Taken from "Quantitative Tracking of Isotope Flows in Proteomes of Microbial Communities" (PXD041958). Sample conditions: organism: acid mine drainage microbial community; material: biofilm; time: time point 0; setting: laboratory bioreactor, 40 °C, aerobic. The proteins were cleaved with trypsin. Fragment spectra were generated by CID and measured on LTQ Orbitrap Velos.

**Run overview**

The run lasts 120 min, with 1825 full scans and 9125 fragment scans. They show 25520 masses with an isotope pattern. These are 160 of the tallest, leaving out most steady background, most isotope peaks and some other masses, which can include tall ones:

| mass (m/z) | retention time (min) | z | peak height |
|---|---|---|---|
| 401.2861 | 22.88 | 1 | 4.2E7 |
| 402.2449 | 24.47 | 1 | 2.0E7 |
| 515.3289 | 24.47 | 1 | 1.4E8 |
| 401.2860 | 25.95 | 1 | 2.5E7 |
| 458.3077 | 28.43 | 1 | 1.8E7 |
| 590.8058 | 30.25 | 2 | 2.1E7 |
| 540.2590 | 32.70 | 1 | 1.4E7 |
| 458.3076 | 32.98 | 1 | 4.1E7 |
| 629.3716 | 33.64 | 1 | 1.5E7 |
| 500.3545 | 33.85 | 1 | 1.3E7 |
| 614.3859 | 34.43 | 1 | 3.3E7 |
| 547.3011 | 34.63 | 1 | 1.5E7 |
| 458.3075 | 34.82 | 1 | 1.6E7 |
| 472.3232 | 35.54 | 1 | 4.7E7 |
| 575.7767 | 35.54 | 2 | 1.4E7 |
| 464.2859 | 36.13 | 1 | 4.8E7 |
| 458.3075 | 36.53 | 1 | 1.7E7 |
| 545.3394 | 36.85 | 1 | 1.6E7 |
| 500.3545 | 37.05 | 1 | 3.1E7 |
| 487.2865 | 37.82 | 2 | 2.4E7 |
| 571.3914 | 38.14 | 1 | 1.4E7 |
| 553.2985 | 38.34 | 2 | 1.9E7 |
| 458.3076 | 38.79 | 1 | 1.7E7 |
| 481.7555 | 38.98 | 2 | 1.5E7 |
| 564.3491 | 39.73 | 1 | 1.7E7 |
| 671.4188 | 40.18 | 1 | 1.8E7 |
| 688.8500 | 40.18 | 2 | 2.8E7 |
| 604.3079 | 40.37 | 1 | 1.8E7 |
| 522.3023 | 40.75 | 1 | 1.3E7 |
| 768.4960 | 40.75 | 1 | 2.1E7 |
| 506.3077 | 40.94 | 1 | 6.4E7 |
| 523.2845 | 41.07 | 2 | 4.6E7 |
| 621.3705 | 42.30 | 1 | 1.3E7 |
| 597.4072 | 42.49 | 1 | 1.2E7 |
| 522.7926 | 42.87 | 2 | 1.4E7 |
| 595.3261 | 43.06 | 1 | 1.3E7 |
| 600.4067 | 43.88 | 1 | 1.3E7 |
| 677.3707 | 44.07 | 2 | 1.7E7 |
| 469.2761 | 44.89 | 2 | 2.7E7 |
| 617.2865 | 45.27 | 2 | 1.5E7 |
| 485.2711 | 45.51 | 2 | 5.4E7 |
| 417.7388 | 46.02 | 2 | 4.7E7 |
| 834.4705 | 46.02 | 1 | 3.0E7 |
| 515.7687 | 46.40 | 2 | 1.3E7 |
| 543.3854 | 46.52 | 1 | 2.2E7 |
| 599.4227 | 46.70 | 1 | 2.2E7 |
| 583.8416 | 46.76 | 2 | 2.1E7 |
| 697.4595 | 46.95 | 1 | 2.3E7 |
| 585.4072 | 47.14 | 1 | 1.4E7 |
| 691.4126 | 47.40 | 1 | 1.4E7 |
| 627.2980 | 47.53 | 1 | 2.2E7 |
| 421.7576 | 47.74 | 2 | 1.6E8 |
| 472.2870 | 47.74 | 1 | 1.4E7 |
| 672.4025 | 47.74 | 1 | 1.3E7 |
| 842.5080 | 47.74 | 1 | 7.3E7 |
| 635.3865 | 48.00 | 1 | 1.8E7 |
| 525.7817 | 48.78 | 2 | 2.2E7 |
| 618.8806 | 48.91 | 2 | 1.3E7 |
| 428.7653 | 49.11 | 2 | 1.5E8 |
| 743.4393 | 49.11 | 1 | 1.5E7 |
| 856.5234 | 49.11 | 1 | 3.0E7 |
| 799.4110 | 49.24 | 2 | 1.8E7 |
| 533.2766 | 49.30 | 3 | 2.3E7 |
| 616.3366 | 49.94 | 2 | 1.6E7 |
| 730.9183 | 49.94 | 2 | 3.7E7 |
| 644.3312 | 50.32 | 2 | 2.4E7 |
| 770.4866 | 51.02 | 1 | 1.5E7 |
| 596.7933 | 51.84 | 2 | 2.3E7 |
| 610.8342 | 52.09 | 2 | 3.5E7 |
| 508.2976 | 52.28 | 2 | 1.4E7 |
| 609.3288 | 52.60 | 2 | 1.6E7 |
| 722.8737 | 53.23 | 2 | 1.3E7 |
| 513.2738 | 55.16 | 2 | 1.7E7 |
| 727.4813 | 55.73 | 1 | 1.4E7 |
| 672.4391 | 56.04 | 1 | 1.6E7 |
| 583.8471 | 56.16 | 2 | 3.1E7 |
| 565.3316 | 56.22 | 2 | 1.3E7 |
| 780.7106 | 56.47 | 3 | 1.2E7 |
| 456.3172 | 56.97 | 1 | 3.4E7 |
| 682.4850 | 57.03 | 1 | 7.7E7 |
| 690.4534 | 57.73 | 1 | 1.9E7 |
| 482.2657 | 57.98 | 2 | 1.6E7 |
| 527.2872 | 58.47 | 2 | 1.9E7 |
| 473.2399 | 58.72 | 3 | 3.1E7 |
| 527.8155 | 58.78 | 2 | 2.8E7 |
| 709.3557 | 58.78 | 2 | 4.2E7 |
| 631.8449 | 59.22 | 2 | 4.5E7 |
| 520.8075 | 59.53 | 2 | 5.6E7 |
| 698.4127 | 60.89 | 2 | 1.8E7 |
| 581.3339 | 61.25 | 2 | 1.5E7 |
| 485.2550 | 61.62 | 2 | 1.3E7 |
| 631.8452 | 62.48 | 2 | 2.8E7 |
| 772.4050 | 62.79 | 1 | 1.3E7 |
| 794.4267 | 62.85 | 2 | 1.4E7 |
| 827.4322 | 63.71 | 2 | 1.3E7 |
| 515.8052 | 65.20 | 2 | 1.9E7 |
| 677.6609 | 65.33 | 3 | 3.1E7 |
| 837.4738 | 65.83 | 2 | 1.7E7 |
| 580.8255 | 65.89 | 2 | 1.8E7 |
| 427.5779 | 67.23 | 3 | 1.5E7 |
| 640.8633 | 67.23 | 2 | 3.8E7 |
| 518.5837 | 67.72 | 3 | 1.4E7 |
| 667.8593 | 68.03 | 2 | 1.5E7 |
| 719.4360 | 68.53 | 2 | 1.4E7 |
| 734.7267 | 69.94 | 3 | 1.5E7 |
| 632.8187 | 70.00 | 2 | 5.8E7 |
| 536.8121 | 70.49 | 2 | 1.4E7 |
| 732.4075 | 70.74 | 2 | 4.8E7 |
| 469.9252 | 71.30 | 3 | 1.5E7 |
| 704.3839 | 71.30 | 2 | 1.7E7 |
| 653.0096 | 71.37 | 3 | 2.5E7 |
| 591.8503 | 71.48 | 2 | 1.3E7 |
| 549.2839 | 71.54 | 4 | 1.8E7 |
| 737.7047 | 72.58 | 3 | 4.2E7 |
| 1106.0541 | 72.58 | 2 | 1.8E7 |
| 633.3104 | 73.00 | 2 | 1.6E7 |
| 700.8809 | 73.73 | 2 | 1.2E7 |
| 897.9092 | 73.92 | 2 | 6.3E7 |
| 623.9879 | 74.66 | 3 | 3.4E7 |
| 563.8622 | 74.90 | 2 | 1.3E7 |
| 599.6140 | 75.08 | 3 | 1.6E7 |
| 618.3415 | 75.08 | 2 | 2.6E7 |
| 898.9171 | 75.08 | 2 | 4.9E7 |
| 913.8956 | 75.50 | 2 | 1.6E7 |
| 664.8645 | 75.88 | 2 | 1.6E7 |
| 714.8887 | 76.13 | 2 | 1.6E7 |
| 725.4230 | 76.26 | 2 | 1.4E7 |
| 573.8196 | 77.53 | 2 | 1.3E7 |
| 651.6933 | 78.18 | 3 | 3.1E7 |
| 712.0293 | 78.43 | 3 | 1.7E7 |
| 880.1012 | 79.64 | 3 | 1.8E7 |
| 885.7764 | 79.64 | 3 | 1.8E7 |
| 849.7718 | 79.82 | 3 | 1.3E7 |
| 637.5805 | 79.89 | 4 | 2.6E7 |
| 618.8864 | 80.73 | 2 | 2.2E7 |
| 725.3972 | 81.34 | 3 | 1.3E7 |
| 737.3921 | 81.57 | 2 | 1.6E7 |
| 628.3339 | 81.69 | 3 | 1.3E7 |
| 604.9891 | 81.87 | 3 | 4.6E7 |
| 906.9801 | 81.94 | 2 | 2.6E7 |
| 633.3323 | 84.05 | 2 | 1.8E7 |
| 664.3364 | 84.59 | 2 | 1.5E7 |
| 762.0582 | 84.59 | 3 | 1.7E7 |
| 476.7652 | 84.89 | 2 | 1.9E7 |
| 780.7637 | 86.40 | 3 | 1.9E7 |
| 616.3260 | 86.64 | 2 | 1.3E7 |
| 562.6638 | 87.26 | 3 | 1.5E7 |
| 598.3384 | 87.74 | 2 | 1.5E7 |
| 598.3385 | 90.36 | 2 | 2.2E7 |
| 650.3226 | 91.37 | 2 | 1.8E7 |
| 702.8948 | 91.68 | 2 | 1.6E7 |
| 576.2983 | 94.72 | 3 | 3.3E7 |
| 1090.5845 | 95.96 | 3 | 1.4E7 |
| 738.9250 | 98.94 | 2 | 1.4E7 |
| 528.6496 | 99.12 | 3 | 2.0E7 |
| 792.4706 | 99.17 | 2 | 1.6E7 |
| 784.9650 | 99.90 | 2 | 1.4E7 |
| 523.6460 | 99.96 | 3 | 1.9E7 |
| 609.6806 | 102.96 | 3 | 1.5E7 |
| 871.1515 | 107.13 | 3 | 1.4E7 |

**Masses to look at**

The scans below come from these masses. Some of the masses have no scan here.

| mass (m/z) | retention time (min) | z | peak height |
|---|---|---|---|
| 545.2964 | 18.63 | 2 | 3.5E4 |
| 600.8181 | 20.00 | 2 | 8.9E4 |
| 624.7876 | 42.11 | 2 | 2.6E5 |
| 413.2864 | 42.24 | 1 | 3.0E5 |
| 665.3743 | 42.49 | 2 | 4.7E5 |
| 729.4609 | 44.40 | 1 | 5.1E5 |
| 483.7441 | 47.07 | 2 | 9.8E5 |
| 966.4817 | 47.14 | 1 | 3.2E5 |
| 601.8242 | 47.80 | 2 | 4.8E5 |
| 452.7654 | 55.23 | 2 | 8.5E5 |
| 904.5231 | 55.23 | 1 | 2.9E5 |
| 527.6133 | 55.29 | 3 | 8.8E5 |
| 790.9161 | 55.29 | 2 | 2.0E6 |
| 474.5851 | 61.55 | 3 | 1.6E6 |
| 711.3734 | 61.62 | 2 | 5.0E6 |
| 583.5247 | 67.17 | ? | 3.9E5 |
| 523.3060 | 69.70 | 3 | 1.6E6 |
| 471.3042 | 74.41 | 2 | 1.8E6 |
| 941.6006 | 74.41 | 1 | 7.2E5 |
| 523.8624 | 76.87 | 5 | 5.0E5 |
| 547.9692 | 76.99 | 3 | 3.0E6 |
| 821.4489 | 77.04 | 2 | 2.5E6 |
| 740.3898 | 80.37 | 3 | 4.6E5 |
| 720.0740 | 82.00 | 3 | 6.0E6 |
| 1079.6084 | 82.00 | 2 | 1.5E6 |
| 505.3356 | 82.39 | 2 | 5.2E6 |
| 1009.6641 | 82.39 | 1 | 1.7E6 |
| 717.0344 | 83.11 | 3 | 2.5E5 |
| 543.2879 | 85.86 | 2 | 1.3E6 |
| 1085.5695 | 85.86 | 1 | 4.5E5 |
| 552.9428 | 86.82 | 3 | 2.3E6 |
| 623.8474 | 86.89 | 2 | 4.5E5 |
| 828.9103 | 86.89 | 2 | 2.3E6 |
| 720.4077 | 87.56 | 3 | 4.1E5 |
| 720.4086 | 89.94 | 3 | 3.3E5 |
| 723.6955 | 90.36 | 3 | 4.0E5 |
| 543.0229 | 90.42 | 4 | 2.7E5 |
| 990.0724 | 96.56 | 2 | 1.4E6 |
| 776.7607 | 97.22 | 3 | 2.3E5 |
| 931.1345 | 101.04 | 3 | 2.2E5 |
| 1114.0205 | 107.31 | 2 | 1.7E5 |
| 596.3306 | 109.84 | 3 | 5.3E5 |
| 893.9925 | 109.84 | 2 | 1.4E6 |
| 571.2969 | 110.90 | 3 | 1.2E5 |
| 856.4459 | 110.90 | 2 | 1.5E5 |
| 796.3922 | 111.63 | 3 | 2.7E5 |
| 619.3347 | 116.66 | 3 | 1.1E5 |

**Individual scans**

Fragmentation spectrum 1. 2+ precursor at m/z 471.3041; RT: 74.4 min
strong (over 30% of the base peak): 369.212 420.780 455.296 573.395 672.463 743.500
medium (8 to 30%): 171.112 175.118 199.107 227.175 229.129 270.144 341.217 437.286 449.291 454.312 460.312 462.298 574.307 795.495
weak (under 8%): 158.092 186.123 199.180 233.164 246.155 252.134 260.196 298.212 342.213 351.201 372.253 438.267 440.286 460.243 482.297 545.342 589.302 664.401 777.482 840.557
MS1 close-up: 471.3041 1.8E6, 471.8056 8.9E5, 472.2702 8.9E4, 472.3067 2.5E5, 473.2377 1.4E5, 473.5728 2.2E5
Assignment: TPAVLSLIK
Confidence in the match: very strong
Assignments: {"260.196": "y2", "460.312": "y4", "573.395": "y5", "672.463": "y6", "743.500": "y7", "372.253": "y7^2", "840.557": "y8", "420.780": "y8^2", "199.107": "b2", "270.144": "b3", "369.212": "b4", "482.297": "b5", "795.495": "b8", "252.134": "b3-H2O", "351.201": "b4-H2O", "664.401": "b7-H2O", "777.482": "b8-H2O", "171.112": "a2", "341.217": "a4", "462.298": "precursor-H2O^2", "199.180": "int(LI-CO)", "227.175": "int(LI)"}

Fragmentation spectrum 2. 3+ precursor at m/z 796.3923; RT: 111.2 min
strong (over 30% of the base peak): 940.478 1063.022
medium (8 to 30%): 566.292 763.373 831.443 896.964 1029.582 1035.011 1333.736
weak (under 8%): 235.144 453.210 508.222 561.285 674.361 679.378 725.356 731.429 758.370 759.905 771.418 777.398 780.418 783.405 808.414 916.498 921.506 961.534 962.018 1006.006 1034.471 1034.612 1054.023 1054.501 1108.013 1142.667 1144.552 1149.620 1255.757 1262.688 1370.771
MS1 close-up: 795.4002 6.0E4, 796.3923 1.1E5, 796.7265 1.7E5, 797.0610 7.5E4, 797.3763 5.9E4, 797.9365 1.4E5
Assignment: VYGGMSMPTEMILQ(deam)TIFPN(deam)KK
Confidence in the match: weak
Assignments: {"831.443": "y14^2", "896.964": "y15^2", "940.478": "y16^2", "1006.006": "y17^2", "1063.022": "y19^2", "1144.552": "y20^2", "763.373": "y20^3", "508.222": "b5", "1054.023": "y19-H2O^2", "1054.501": "y19-NH3^2", "235.144": "a2"}

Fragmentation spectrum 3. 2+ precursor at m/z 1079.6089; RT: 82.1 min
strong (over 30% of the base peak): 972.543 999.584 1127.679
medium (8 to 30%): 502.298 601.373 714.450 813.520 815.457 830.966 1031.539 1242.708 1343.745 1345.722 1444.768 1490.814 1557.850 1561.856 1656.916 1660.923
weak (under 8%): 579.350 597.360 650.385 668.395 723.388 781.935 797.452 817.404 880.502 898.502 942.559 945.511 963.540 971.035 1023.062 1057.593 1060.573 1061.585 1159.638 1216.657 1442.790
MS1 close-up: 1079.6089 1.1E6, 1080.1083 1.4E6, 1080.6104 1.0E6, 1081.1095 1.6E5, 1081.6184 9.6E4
Assignment: ITPSVVAFTDKGEVLVGQVAK
Confidence in the match: very strong
Assignments: {"502.298": "y5", "601.373": "y6", "714.450": "y7", "813.520": "y8", "942.559": "y9", "999.584": "y10", "1127.679": "y11", "1242.708": "y12", "1343.745": "y13", "1490.814": "y14", "1561.856": "y15", "1660.923": "y16", "830.966": "y16^2", "880.502": "y17^2", "972.543": "y19^2", "1023.062": "y20^2", "597.360": "b6", "668.395": "b7", "815.457": "b8", "1031.539": "b10", "1159.638": "b11", "1216.657": "b12", "1444.768": "b14", "1557.850": "b15", "1656.916": "b16", "971.035": "b19^2", "963.540": "y19-H2O^2", "579.350": "b6-H2O", "650.385": "b7-H2O", "797.452": "b8-H2O", "898.502": "b9-H2O"}

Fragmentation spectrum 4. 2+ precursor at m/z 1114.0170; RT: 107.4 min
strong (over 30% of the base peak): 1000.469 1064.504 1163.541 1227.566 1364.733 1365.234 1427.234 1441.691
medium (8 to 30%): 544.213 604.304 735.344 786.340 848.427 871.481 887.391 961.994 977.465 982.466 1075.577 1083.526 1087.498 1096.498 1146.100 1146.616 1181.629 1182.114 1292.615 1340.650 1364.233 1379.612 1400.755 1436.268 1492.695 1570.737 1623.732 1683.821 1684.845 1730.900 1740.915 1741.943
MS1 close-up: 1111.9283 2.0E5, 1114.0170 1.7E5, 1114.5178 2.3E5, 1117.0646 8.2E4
Assignment: SHGFDLETLYSELMTQAER
Confidence in the match: very strong
Assignments: {"604.304": "y5", "735.344": "y6", "848.427": "y7", "977.465": "y8", "1064.504": "y9", "1227.566": "y10", "1340.650": "y11", "1441.691": "y12", "1570.737": "y13", "1683.821": "y14", "544.213": "b5", "786.340": "b7", "887.391": "b8", "1000.469": "b9", "1163.541": "b10", "1379.612": "b12", "1492.695": "b13", "1623.732": "b14", "982.466": "b9-H2O"}

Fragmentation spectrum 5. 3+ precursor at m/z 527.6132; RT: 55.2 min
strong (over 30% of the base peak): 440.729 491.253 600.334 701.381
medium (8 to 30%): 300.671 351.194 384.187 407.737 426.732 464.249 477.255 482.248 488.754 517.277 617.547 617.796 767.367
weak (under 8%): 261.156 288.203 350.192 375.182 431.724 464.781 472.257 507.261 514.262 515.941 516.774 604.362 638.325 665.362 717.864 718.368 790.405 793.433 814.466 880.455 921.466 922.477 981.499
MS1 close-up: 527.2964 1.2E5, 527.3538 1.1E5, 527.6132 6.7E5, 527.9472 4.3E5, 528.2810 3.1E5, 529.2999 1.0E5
Assignment: TAHNITEITPDLQK
Confidence in the match: strong
Assignments: {"600.334": "y5", "300.671": "y5^2", "701.381": "y6", "351.194": "y6^2", "814.466": "y7", "407.737": "y7^2", "472.257": "y8^2", "638.325": "b6", "767.367": "b7", "384.187": "b7^2", "880.455": "b8", "440.729": "b8^2", "981.499": "b9", "491.253": "b9^2", "717.864": "b13^2", "375.182": "b7-H2O^2", "431.724": "b8-H2O^2", "482.248": "b9-H2O^2", "718.368": "b13^2 M+1"}

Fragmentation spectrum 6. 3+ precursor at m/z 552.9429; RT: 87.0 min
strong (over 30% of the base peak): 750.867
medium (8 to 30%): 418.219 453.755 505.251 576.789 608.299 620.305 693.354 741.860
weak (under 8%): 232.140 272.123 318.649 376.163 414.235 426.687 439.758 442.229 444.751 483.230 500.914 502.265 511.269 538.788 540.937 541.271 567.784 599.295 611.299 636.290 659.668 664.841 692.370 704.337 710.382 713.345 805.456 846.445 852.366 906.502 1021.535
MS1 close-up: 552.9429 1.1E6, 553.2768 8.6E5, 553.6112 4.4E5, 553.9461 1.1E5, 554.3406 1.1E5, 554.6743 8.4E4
Assignment: GVDGLLHITDMSWGR
Confidence in the match: very strong
Assignments: {"232.140": "y2", "418.219": "y3", "505.251": "y4", "636.290": "y5", "318.649": "y5^2", "376.163": "y6^2", "852.366": "y7", "426.687": "y7^2", "483.230": "y8^2", "608.299": "y10^2", "664.841": "y11^2", "693.354": "y12^2", "750.867": "y13^2", "500.914": "y13^3", "272.123": "b3", "442.229": "b5", "692.370": "b7", "805.456": "b8", "906.502": "b9", "453.755": "b9^2", "1021.535": "b10", "511.269": "b10^2", "576.789": "b11^2", "620.305": "b12^2", "713.345": "b13^2", "741.860": "b14^2", "599.295": "y10-H2O^2", "444.751": "b9-H2O^2", "502.265": "b10-H2O^2", "567.784": "b11-H2O^2", "611.299": "b12-H2O^2", "704.337": "b13-H2O^2", "414.235": "a5"}

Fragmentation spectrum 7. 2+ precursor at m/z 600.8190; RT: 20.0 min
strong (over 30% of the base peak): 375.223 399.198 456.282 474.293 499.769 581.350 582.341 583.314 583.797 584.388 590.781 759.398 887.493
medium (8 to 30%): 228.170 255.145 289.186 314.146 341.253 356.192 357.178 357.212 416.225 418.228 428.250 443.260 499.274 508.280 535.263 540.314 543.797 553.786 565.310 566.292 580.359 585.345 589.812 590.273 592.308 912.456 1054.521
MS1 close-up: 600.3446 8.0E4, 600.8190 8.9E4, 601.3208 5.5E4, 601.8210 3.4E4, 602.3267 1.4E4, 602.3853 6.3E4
Assignment: NAQKNNIEAAK
Confidence in the match: very strong
Assignments: {"289.186": "y3", "418.228": "y4", "759.398": "y7", "887.493": "y8", "508.280": "y9^2", "543.797": "y10^2", "314.146": "b3", "912.456": "b8", "1054.521": "b10", "499.274": "y9-H2O^2", "499.769": "y9-NH3^2", "592.308": "precursor-NH3^2", "357.178": "int(NIE)"}

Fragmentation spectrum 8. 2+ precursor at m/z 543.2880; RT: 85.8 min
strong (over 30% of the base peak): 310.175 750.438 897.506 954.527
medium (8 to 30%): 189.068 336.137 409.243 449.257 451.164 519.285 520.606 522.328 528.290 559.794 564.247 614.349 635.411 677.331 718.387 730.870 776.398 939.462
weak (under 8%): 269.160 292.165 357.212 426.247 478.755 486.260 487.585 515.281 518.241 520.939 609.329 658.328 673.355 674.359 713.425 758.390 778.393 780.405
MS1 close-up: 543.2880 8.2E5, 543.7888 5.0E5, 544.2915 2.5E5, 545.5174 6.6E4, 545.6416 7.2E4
Assignment: MGFDLLVYK
Confidence in the match: very strong
Assignments: {"310.175": "y2", "409.243": "y3", "522.328": "y4", "635.411": "y5", "750.438": "y6", "897.506": "y7", "449.257": "y7^2", "954.527": "y8", "189.068": "b2", "336.137": "b3", "451.164": "b4", "564.247": "b5", "677.331": "b6", "776.398": "b7", "939.462": "b8", "292.165": "y2-H2O", "758.390": "b7-H2O"}

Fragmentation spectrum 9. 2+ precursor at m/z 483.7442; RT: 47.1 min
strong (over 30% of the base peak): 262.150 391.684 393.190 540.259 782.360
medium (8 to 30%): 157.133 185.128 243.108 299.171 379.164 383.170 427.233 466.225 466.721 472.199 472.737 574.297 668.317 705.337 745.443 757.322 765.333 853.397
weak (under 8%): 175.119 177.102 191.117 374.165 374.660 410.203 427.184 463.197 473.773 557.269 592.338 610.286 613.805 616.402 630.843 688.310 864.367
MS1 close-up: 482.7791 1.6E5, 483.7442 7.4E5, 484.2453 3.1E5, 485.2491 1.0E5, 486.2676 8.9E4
Assignment: LANQFMSR
Confidence in the match: very strong
Assignments: {"175.119": "y1", "262.150": "y2", "393.190": "y3", "540.259": "y4", "668.317": "y5", "782.360": "y6", "391.684": "y6^2", "853.397": "y7", "185.128": "b2", "299.171": "b3", "427.233": "b4", "574.297": "b5", "705.337": "b6", "765.333": "y6-NH3", "383.170": "y6-NH3^2", "410.203": "b4-NH3", "557.269": "b5-NH3", "688.310": "b6-NH3", "157.133": "a2", "243.108": "int(NQ)"}

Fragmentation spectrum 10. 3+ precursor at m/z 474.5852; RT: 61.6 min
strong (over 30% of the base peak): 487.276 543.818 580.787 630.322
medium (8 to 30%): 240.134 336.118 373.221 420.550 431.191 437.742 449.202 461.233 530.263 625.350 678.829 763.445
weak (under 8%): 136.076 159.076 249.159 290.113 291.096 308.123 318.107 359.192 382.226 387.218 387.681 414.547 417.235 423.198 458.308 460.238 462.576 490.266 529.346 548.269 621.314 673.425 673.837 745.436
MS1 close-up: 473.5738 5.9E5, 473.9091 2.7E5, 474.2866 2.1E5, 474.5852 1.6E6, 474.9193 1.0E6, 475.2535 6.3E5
Assignment: DGYIVTNYHVIK
Confidence in the match: strong
Assignments: {"387.218": "y6^2", "437.742": "y7^2", "487.276": "y8^2", "543.818": "y9^2", "625.350": "y10^2", "417.235": "y10^3", "336.118": "b3", "449.202": "b4", "548.269": "b5", "318.107": "b3-H2O", "431.191": "b4-H2O", "530.263": "b5-H2O", "308.123": "a3", "136.076": "imm Y"}

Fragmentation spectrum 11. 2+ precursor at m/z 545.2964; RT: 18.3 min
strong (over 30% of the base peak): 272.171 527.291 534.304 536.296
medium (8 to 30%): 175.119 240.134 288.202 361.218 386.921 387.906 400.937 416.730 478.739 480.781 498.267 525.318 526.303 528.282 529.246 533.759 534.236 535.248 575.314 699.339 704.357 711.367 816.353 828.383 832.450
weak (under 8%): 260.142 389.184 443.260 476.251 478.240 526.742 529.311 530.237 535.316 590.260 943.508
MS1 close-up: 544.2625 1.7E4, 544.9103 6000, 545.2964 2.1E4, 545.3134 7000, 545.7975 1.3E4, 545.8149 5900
Assignment: Q(deam)KKEVDSVR
Confidence in the match: very strong
Assignments: {"175.119": "y1", "361.218": "y3", "575.314": "y5", "704.357": "y6", "832.450": "y7", "416.730": "y7^2", "480.781": "y8^2", "240.134": "b2-H2O", "711.367": "b6-H2O", "536.296": "precursor-H2O^2"}

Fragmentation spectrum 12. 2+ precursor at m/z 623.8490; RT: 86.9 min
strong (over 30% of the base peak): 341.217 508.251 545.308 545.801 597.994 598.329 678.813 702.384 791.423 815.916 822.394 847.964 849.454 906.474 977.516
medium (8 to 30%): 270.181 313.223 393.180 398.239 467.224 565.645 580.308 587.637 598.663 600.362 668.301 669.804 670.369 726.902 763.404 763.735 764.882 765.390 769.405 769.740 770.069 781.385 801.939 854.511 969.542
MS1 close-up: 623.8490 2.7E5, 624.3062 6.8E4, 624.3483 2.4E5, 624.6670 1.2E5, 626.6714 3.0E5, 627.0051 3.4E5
Assignment: GVLAGFPIVDMK
Confidence in the match: strong
Assignments: {"393.180": "y3", "702.384": "y6", "849.454": "y7", "906.474": "y8", "977.516": "y9", "545.801": "y10^2", "270.181": "b3", "341.217": "b4", "398.239": "b5", "545.308": "b6", "854.511": "b9", "969.542": "b10", "313.223": "a4"}

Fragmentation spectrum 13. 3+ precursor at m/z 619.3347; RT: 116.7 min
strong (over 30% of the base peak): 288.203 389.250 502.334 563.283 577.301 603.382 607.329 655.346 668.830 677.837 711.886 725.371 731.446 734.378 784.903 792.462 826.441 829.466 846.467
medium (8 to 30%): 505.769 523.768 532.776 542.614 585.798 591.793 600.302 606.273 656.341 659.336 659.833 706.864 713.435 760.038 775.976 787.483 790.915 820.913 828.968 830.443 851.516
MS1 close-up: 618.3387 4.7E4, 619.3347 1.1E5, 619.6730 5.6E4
Assignment: unidentified

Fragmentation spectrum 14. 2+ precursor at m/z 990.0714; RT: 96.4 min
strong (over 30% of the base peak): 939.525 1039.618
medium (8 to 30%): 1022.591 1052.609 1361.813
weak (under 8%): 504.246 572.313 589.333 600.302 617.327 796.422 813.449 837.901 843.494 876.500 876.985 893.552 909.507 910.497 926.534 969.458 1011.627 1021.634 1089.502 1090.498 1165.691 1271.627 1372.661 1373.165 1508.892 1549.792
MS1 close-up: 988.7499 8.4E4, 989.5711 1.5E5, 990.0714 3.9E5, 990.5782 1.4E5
Assignment: ILENFPVLLPPQESLIR picked at isotope +1
Confidence in the match: strong
Assignments: {"939.525": "y8", "1052.609": "y9", "1165.691": "y10", "1361.813": "y12", "1508.892": "y13", "617.327": "b5", "813.449": "b7", "926.534": "b8", "1039.618": "b9", "600.302": "b5-NH3", "796.422": "b7-NH3", "909.507": "b8-NH3", "1022.591": "b9-NH3", "589.333": "a5", "1011.627": "a9", "504.246": "int(LENF)"}

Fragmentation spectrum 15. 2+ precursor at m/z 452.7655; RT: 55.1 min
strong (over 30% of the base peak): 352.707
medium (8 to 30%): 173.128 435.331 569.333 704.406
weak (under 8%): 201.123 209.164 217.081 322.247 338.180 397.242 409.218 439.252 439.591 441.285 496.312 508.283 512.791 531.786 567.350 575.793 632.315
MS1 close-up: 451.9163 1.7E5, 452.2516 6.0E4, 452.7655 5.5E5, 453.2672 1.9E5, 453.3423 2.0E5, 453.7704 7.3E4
Assignment: SLPVVAYR
Confidence in the match: strong
Assignments: {"338.180": "y2", "409.218": "y3", "508.283": "y4", "704.406": "y6", "352.707": "y6^2", "201.123": "b2", "397.242": "b4", "496.312": "b5", "567.350": "b6", "173.128": "a2"}

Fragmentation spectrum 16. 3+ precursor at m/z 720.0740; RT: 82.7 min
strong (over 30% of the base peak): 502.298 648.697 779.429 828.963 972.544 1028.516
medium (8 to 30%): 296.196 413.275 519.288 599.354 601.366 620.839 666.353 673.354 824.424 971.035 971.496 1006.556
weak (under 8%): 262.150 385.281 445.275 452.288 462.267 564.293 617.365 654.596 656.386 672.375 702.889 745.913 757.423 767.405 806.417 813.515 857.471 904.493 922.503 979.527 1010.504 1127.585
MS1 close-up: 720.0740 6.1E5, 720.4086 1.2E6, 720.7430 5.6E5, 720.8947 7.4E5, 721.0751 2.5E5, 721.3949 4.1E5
The same neutral mass as scan 3, at another charge. The peaks in common include scan 3's b19^2, y5, y6, y8 and y19^2.
Assignment: ITPSVVAFTDKGEVLVGQVAK
Confidence in the match: strong
Assignments: {"445.275": "y4", "502.298": "y5", "601.366": "y6", "813.515": "y8", "672.375": "y13^2", "745.913": "y14^2", "972.544": "y19^2", "648.697": "y19^3", "673.354": "b13^2", "779.429": "b15^2", "828.963": "b16^2", "857.471": "b17^2", "971.035": "b19^2", "1006.556": "b20^2"}

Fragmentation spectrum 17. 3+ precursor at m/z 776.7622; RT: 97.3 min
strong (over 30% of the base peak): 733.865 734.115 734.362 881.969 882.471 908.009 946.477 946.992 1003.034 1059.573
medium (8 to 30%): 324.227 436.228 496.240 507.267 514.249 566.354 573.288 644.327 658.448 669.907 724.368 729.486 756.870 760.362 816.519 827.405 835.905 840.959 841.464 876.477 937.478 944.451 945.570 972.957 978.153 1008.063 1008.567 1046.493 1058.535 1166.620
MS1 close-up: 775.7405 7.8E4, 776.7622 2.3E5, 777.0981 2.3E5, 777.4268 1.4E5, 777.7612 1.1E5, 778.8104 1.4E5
Assignment: SPESLPTVSKEEVESAITLLAK
Confidence in the match: strong
Assignments: {"658.448": "y6", "729.486": "y7", "816.519": "y8", "945.570": "y9", "908.009": "y17^2", "1008.063": "y19^2", "514.249": "b5", "756.870": "b14^2", "835.905": "b16^2", "496.240": "b5-H2O", "827.405": "b16-NH3^2", "1008.567": "y19^2 M+1"}

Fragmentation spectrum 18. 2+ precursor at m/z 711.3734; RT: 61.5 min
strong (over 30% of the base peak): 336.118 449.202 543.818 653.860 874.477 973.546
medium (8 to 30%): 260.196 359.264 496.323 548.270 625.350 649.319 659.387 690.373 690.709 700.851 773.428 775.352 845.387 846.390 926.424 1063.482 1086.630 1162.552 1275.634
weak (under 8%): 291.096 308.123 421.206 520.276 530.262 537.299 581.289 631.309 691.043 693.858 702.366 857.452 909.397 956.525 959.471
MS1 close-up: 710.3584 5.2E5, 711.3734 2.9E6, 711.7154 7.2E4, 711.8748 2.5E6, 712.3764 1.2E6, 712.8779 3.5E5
The same neutral mass as scan 10, in a different charge state and at about the same time. Shared peaks include scan 10's b3, b4, b5, y9^2 and y10^2.
Assignment: DGYIVTNYHVIK
Confidence in the match: very strong
Assignments: {"260.196": "y2", "359.264": "y3", "496.323": "y4", "659.387": "y5", "773.428": "y6", "874.477": "y7", "973.546": "y8", "1086.630": "y9", "543.818": "y9^2", "625.350": "y10^2", "653.860": "y11^2", "336.118": "b3", "449.202": "b4", "548.270": "b5", "649.319": "b6", "926.424": "b8", "1063.482": "b9", "1162.552": "b10", "1275.634": "b11", "857.452": "y7-NH3", "956.525": "y8-NH3", "530.262": "b5-H2O", "631.309": "b6-H2O", "909.397": "b8-NH3", "308.123": "a3", "421.206": "a4", "520.276": "a5", "702.366": "precursor-H2O^2"}

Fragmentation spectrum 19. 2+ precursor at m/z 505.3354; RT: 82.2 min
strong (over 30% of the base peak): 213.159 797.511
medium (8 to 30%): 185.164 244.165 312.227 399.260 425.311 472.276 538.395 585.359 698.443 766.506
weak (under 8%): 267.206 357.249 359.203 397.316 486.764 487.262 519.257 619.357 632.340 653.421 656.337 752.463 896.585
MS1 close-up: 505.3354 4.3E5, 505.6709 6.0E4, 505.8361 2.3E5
Assignment: LVVLLDLPK
Confidence in the match: very strong
Assignments: {"244.165": "y2", "357.249": "y3", "472.276": "y4", "585.359": "y5", "698.443": "y6", "797.511": "y7", "399.260": "y7^2", "896.585": "y8", "213.159": "b2", "312.227": "b3", "425.311": "b4", "538.395": "b5", "653.421": "b6", "766.506": "b7", "185.164": "a2", "397.316": "a4"}

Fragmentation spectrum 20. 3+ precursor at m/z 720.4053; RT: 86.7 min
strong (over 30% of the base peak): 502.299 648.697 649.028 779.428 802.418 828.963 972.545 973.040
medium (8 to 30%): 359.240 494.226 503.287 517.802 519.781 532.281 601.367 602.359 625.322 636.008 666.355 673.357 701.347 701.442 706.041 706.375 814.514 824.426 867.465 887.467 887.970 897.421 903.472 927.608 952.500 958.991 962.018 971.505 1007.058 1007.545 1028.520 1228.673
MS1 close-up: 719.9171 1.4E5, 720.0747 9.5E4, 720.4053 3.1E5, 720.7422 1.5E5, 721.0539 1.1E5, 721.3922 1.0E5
Assignment: ITPSVVAFTDKGEVLVGQ(deam)VAK
Confidence in the match: very weak
Close rivals: ITPSVVAFTDKGEVLVGQVAK picked at isotope +1, very weak
Assignments (first sequence): {"503.287": "y5", "602.359": "y6", "814.514": "y8", "973.040": "y19^2", "649.028": "y19^3", "673.357": "b13^2", "779.428": "b15^2", "828.963": "b16^2", "1007.058": "b20^2"}

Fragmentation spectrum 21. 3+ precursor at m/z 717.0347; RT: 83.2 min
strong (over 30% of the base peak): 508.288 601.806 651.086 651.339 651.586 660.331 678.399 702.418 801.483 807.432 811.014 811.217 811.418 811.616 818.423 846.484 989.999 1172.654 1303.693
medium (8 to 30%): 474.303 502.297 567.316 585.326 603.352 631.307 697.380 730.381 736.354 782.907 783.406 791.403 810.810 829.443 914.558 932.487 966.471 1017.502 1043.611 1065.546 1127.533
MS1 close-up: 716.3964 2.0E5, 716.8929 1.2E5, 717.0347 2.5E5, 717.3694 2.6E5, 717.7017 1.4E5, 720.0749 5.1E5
Assignment: GIDDLAQ(deam)HYLSKEGIYAVR
Confidence in the match: strong
Assignments: {"508.288": "y4", "678.399": "y6", "807.432": "y7", "782.907": "y13^2", "818.423": "y14^2", "932.487": "y16^2", "989.999": "y17^2", "660.331": "y17^3", "1127.533": "b10", "736.354": "b13^2", "783.406": "y13^2 M+1"}

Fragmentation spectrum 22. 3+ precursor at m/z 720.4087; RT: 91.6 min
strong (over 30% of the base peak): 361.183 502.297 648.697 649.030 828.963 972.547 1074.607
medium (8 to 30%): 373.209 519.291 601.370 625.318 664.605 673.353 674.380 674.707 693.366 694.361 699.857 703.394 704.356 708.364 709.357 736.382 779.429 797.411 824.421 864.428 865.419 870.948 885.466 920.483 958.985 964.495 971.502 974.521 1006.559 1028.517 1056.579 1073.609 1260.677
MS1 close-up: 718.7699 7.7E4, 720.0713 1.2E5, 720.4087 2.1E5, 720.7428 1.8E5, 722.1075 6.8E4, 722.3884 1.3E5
Assignment: ITPSVVAFTDKGEVLVGQVAK picked at isotope +1
Confidence in the match: strong
Assignments: {"502.297": "y5", "601.370": "y6", "972.547": "y19^2", "648.697": "y19^3", "673.353": "b13^2", "779.429": "b15^2", "828.963": "b16^2", "1006.559": "b20^2", "649.030": "y19^3 M+1"}

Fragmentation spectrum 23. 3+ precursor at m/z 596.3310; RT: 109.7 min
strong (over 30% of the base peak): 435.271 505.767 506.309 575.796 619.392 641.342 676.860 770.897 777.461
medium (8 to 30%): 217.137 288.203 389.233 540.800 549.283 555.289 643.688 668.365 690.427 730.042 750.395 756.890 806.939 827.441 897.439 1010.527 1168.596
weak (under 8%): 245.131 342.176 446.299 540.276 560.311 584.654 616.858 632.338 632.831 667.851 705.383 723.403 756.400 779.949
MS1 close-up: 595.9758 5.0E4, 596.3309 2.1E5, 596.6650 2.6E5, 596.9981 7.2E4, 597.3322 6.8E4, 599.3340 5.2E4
Assignment: NNLNVLGDGLSALAFLR
Confidence in the match: very strong
Assignments: {"288.203": "y2", "435.271": "y3", "506.309": "y4", "619.392": "y5", "690.427": "y6", "777.461": "y7", "389.233": "y7^2", "560.311": "y11^2", "616.858": "y12^2", "723.403": "y14^2", "779.949": "y15^2", "342.176": "b3", "555.289": "b5", "668.365": "b6", "897.439": "b9", "1010.527": "b10", "1168.596": "b12"}

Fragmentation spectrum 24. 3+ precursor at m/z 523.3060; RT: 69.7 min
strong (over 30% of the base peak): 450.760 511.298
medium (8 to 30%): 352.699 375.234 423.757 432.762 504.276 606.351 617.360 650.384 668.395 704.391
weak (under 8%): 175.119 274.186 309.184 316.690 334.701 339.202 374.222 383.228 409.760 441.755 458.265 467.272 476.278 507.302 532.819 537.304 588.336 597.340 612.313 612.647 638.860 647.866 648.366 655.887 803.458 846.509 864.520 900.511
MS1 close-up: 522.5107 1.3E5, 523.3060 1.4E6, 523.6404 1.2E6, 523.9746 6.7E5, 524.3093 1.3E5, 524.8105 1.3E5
Assignment: Q(deam)KVPTLPVSLETVR
Confidence in the match: very strong
Assignments: {"175.119": "y1", "274.186": "y2", "375.234": "y3", "504.276": "y4", "617.360": "y5", "309.184": "y5^2", "704.391": "y6", "352.699": "y6^2", "803.458": "y7", "900.511": "y8", "450.760": "y8^2", "507.302": "y9^2", "606.351": "y11^2", "655.887": "y12^2", "668.395": "b6", "334.701": "b6^2", "383.228": "b7^2", "864.520": "b8", "432.762": "b8^2", "476.278": "b9^2", "532.819": "b10^2", "597.340": "b11^2", "647.866": "b12^2", "441.755": "y8-H2O^2", "339.202": "b3-H2O", "537.304": "b5-H2O", "650.384": "b6-H2O", "374.222": "b7-H2O^2", "846.509": "b8-H2O", "423.757": "b8-H2O^2", "467.272": "b9-H2O^2", "588.336": "b11-H2O^2", "638.860": "b12-H2O^2", "648.366": "b12^2 M+1"}

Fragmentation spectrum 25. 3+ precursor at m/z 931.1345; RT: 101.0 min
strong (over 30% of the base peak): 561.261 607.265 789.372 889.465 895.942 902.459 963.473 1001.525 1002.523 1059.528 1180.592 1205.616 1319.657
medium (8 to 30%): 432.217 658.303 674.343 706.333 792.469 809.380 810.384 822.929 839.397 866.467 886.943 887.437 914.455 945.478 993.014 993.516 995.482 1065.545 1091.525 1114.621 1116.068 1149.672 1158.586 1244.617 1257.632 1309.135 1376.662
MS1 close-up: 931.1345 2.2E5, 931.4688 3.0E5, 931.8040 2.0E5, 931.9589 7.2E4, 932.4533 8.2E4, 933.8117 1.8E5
Assignment: SSGPDHLLSLESPQ(deam)DLIVLDLQ(deam)QER
Confidence in the match: moderate
Close rivals: SSGPDHLLSLESPQ(deam)DLIVLDLQQ(deam)ER, very weak
Assignments (first sequence): {"432.217": "y3", "561.261": "y4", "674.343": "y5", "789.372": "y6", "902.459": "y7", "1001.525": "y8", "1114.621": "y9", "993.014": "y17^2", "839.397": "b16^2", "895.942": "b17^2", "945.478": "b18^2", "1059.528": "b20^2", "1116.068": "b21^2", "1180.592": "b22^2", "1244.617": "b23^2", "1309.135": "b24^2", "886.943": "b17-H2O^2", "887.437": "b17-NH3^2", "993.516": "b19-NH3^2"}

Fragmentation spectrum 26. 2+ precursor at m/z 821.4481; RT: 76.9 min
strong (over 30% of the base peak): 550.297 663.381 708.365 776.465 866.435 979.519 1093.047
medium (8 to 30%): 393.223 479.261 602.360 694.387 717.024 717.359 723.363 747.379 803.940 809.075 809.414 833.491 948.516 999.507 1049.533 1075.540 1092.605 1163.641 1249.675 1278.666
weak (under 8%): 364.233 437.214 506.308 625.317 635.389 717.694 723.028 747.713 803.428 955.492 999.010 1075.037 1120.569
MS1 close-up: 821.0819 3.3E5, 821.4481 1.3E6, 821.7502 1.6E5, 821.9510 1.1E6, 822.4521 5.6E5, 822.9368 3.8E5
Assignment: LLHDAIIGDSTLFAR
Confidence in the match: very strong
Assignments: {"393.223": "y3", "506.308": "y4", "694.387": "y6", "809.414": "y7", "866.435": "y8", "979.519": "y9", "1092.605": "y10", "1163.641": "y11", "1278.666": "y12", "708.365": "y13^2", "364.233": "b3", "479.261": "b4", "550.297": "b5", "663.381": "b6", "776.465": "b7", "833.491": "b8", "948.516": "b9", "1249.675": "b12", "635.389": "a6", "437.214": "int(LHDA)"}

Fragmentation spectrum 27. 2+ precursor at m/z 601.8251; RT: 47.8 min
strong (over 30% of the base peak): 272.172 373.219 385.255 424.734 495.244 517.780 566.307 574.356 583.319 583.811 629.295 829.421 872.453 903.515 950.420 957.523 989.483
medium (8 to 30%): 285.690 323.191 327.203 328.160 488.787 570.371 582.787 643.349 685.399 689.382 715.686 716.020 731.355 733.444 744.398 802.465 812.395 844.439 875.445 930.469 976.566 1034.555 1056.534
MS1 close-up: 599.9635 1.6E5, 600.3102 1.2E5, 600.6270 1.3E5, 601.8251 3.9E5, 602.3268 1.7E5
Assignment: APMTLDEGLKK
Confidence in the match: very strong
Assignments: {"574.356": "y5", "689.382": "y6", "802.465": "y7", "903.515": "y8", "1034.555": "y9", "517.780": "y9^2", "566.307": "y10^2", "629.295": "b6", "1056.534": "b10"}

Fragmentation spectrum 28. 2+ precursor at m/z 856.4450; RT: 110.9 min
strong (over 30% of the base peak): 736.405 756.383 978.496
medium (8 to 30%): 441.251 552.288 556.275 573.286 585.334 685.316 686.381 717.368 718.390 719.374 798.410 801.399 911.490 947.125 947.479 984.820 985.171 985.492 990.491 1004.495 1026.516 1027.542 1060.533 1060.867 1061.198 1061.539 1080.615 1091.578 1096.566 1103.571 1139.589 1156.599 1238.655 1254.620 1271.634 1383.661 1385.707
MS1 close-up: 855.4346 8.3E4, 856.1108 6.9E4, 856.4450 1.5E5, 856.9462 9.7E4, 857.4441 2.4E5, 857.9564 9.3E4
Assignment: TVKEDIDLIEDFFK
Confidence in the match: very strong
Assignments: {"441.251": "y3", "556.275": "y4", "685.316": "y5", "798.410": "y6", "911.490": "y7", "1026.516": "y8", "1139.589": "y9", "1254.620": "y10", "1383.661": "y11", "756.383": "y12^2", "573.286": "b5", "686.381": "b6", "801.399": "b7", "1156.599": "b10", "1271.634": "b11"}

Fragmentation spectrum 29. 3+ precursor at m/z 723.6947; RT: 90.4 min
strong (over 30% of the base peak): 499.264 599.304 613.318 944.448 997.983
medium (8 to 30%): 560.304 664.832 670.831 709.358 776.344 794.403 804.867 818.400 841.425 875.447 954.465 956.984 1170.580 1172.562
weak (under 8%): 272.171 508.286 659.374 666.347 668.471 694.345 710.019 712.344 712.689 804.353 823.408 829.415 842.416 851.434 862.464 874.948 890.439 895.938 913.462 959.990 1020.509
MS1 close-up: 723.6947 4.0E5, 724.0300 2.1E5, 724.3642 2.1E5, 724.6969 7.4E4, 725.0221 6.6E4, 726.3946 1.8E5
Assignment: IMEGIREDLDRFGVTFDR
Confidence in the match: strong
Assignments: {"694.345": "y6", "841.425": "y7", "499.264": "y8^2", "613.318": "y10^2", "670.831": "y11^2", "599.304": "y15^3", "829.415": "b7", "944.448": "b8", "1172.562": "b10", "664.832": "b11^2", "997.983": "b17^2", "823.408": "y7-H2O", "954.465": "y16-NH3^2"}

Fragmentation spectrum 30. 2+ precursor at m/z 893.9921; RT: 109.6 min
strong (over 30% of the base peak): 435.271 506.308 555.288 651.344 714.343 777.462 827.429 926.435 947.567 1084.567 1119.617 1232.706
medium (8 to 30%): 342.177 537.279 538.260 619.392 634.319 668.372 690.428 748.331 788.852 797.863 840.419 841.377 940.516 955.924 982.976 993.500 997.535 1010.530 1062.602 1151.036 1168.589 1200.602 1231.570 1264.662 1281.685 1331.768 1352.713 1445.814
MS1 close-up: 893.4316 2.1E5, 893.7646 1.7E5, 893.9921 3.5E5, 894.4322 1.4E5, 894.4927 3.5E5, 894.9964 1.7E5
Same neutral mass as scan 23, in a different charge state and at about the same time. Shared peaks include scan 23's b6, b10, b12, y3, y4, y5, y6 and y7.
Assignment: NNLNVLGDGLSALAFLR
Confidence in the match: very strong
Assignments: {"435.271": "y3", "506.308": "y4", "619.392": "y5", "690.428": "y6", "777.462": "y7", "947.567": "y9", "1062.602": "y10", "1119.617": "y11", "1232.706": "y12", "1331.768": "y13", "1445.814": "y14", "342.177": "b3", "555.288": "b5", "668.372": "b6", "840.419": "b8", "1010.530": "b10", "1168.589": "b12", "1281.685": "b13", "1352.713": "b14", "537.279": "b5-H2O", "538.260": "b5-NH3", "651.344": "b6-NH3", "993.500": "b10-NH3", "1264.662": "b13-NH3"}

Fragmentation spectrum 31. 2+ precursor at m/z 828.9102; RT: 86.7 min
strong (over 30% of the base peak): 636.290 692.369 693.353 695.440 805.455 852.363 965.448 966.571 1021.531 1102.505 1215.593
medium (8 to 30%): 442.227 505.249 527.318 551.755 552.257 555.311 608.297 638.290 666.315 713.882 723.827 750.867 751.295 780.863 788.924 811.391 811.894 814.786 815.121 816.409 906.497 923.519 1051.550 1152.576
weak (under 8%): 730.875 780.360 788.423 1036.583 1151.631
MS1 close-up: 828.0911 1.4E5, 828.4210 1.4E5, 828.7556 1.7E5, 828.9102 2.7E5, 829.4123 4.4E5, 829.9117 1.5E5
The same neutral mass as scan 6, at another charge and at about the same time. The peaks in common include scan 6's b9, b10, y4, y5, y7, y10^2, y12^2 and y13^2.
Assignment: GVDGLLHITDMSWGR
Confidence in the match: very strong
Assignments: {"505.249": "y4", "636.290": "y5", "852.363": "y7", "965.448": "y8", "1102.505": "y9", "551.755": "y9^2", "1215.593": "y10", "608.297": "y10^2", "693.353": "y12^2", "750.867": "y13^2", "442.227": "b5", "555.311": "b6", "692.369": "b7", "805.455": "b8", "906.497": "b9", "1021.531": "b10", "1152.576": "b11", "527.318": "a6", "552.257": "y9^2 M+1"}

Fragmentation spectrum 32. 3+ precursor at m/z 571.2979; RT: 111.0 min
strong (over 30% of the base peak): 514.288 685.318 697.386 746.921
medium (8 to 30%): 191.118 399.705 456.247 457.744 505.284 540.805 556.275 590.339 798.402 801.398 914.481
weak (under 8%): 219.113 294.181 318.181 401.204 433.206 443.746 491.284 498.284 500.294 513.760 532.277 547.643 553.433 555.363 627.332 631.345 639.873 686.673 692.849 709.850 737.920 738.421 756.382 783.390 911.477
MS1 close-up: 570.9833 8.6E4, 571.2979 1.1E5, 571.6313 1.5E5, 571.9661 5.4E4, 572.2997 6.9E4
The same neutral mass as scan 28, at another charge and at about the same time. Shared peaks include that scan's b7, y4, y5, y6, y7 and y12^2.
Assignment: TVKEDIDLIEDFFK
Confidence in the match: very strong
Assignments: {"294.181": "y2", "556.275": "y4", "685.318": "y5", "798.402": "y6", "399.705": "y6^2", "911.477": "y7", "456.247": "y7^2", "513.760": "y8^2", "756.382": "y12^2", "801.398": "b7", "401.204": "b7^2", "914.481": "b8", "457.744": "b8^2", "514.288": "b9^2", "709.850": "b12^2", "783.390": "b13^2", "505.284": "b9-H2O^2"}

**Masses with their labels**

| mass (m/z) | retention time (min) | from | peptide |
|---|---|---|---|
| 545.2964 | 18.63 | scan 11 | Q(deam)KKEVDSVR |
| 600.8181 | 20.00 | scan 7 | NAQKNNIEAAK |
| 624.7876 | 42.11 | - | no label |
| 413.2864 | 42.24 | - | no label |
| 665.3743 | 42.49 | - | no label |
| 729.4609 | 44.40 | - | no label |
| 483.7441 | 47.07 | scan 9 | LANQFMSR |
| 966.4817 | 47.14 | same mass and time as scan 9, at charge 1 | LANQFMSR |
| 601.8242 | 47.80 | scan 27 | APMTLDEGLKK |
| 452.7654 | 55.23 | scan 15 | SLPVVAYR |
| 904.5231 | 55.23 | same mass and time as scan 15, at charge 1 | SLPVVAYR |
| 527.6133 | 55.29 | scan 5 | TAHNITEITPDLQK |
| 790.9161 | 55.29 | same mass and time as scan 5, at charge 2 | TAHNITEITPDLQK |
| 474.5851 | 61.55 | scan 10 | DGYIVTNYHVIK |
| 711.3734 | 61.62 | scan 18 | DGYIVTNYHVIK |
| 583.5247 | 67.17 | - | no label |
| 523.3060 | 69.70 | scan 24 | Q(deam)KVPTLPVSLETVR |
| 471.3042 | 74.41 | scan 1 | TPAVLSLIK |
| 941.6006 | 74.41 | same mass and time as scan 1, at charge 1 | TPAVLSLIK |
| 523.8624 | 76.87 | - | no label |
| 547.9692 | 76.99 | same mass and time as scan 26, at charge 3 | LLHDAIIGDSTLFAR |
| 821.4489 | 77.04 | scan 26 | LLHDAIIGDSTLFAR |
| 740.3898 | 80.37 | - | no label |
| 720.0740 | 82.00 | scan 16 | ITPSVVAFTDKGEVLVGQVAK |
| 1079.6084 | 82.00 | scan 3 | ITPSVVAFTDKGEVLVGQVAK |
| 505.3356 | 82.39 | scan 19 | LVVLLDLPK |
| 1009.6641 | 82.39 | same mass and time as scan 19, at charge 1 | LVVLLDLPK |
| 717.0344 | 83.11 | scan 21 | GIDDLAQ(deam)HYLSKEGIYAVR |
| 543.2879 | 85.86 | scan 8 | MGFDLLVYK |
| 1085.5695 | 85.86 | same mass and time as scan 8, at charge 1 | MGFDLLVYK |
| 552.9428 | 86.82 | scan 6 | GVDGLLHITDMSWGR |
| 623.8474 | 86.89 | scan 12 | GVLAGFPIVDMK |
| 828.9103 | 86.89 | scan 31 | GVDGLLHITDMSWGR |
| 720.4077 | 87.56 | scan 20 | ITPSVVAFTDKGEVLVGQ(deam)VAK (only a guess) |
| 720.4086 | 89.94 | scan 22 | ITPSVVAFTDKGEVLVGQVAK picked at isotope +1 |
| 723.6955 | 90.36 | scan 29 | IMEGIREDLDRFGVTFDR |
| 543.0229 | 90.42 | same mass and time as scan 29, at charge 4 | IMEGIREDLDRFGVTFDR |
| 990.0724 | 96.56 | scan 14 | ILENFPVLLPPQESLIR picked at isotope +1 |
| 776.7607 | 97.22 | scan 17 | SPESLPTVSKEEVESAITLLAK |
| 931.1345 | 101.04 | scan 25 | SSGPDHLLSLESPQ(deam)DLIVLDLQ(deam)QER (uncertain) |
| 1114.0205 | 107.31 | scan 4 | SHGFDLETLYSELMTQAER |
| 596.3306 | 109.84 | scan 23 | NNLNVLGDGLSALAFLR |
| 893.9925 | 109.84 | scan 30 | NNLNVLGDGLSALAFLR |
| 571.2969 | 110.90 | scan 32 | TVKEDIDLIEDFFK |
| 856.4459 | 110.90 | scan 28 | TVKEDIDLIEDFFK |
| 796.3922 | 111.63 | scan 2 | VYGGMSMPTEMILQ(deam)TIFPN(deam)KK (uncertain) |
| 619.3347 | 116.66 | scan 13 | no label |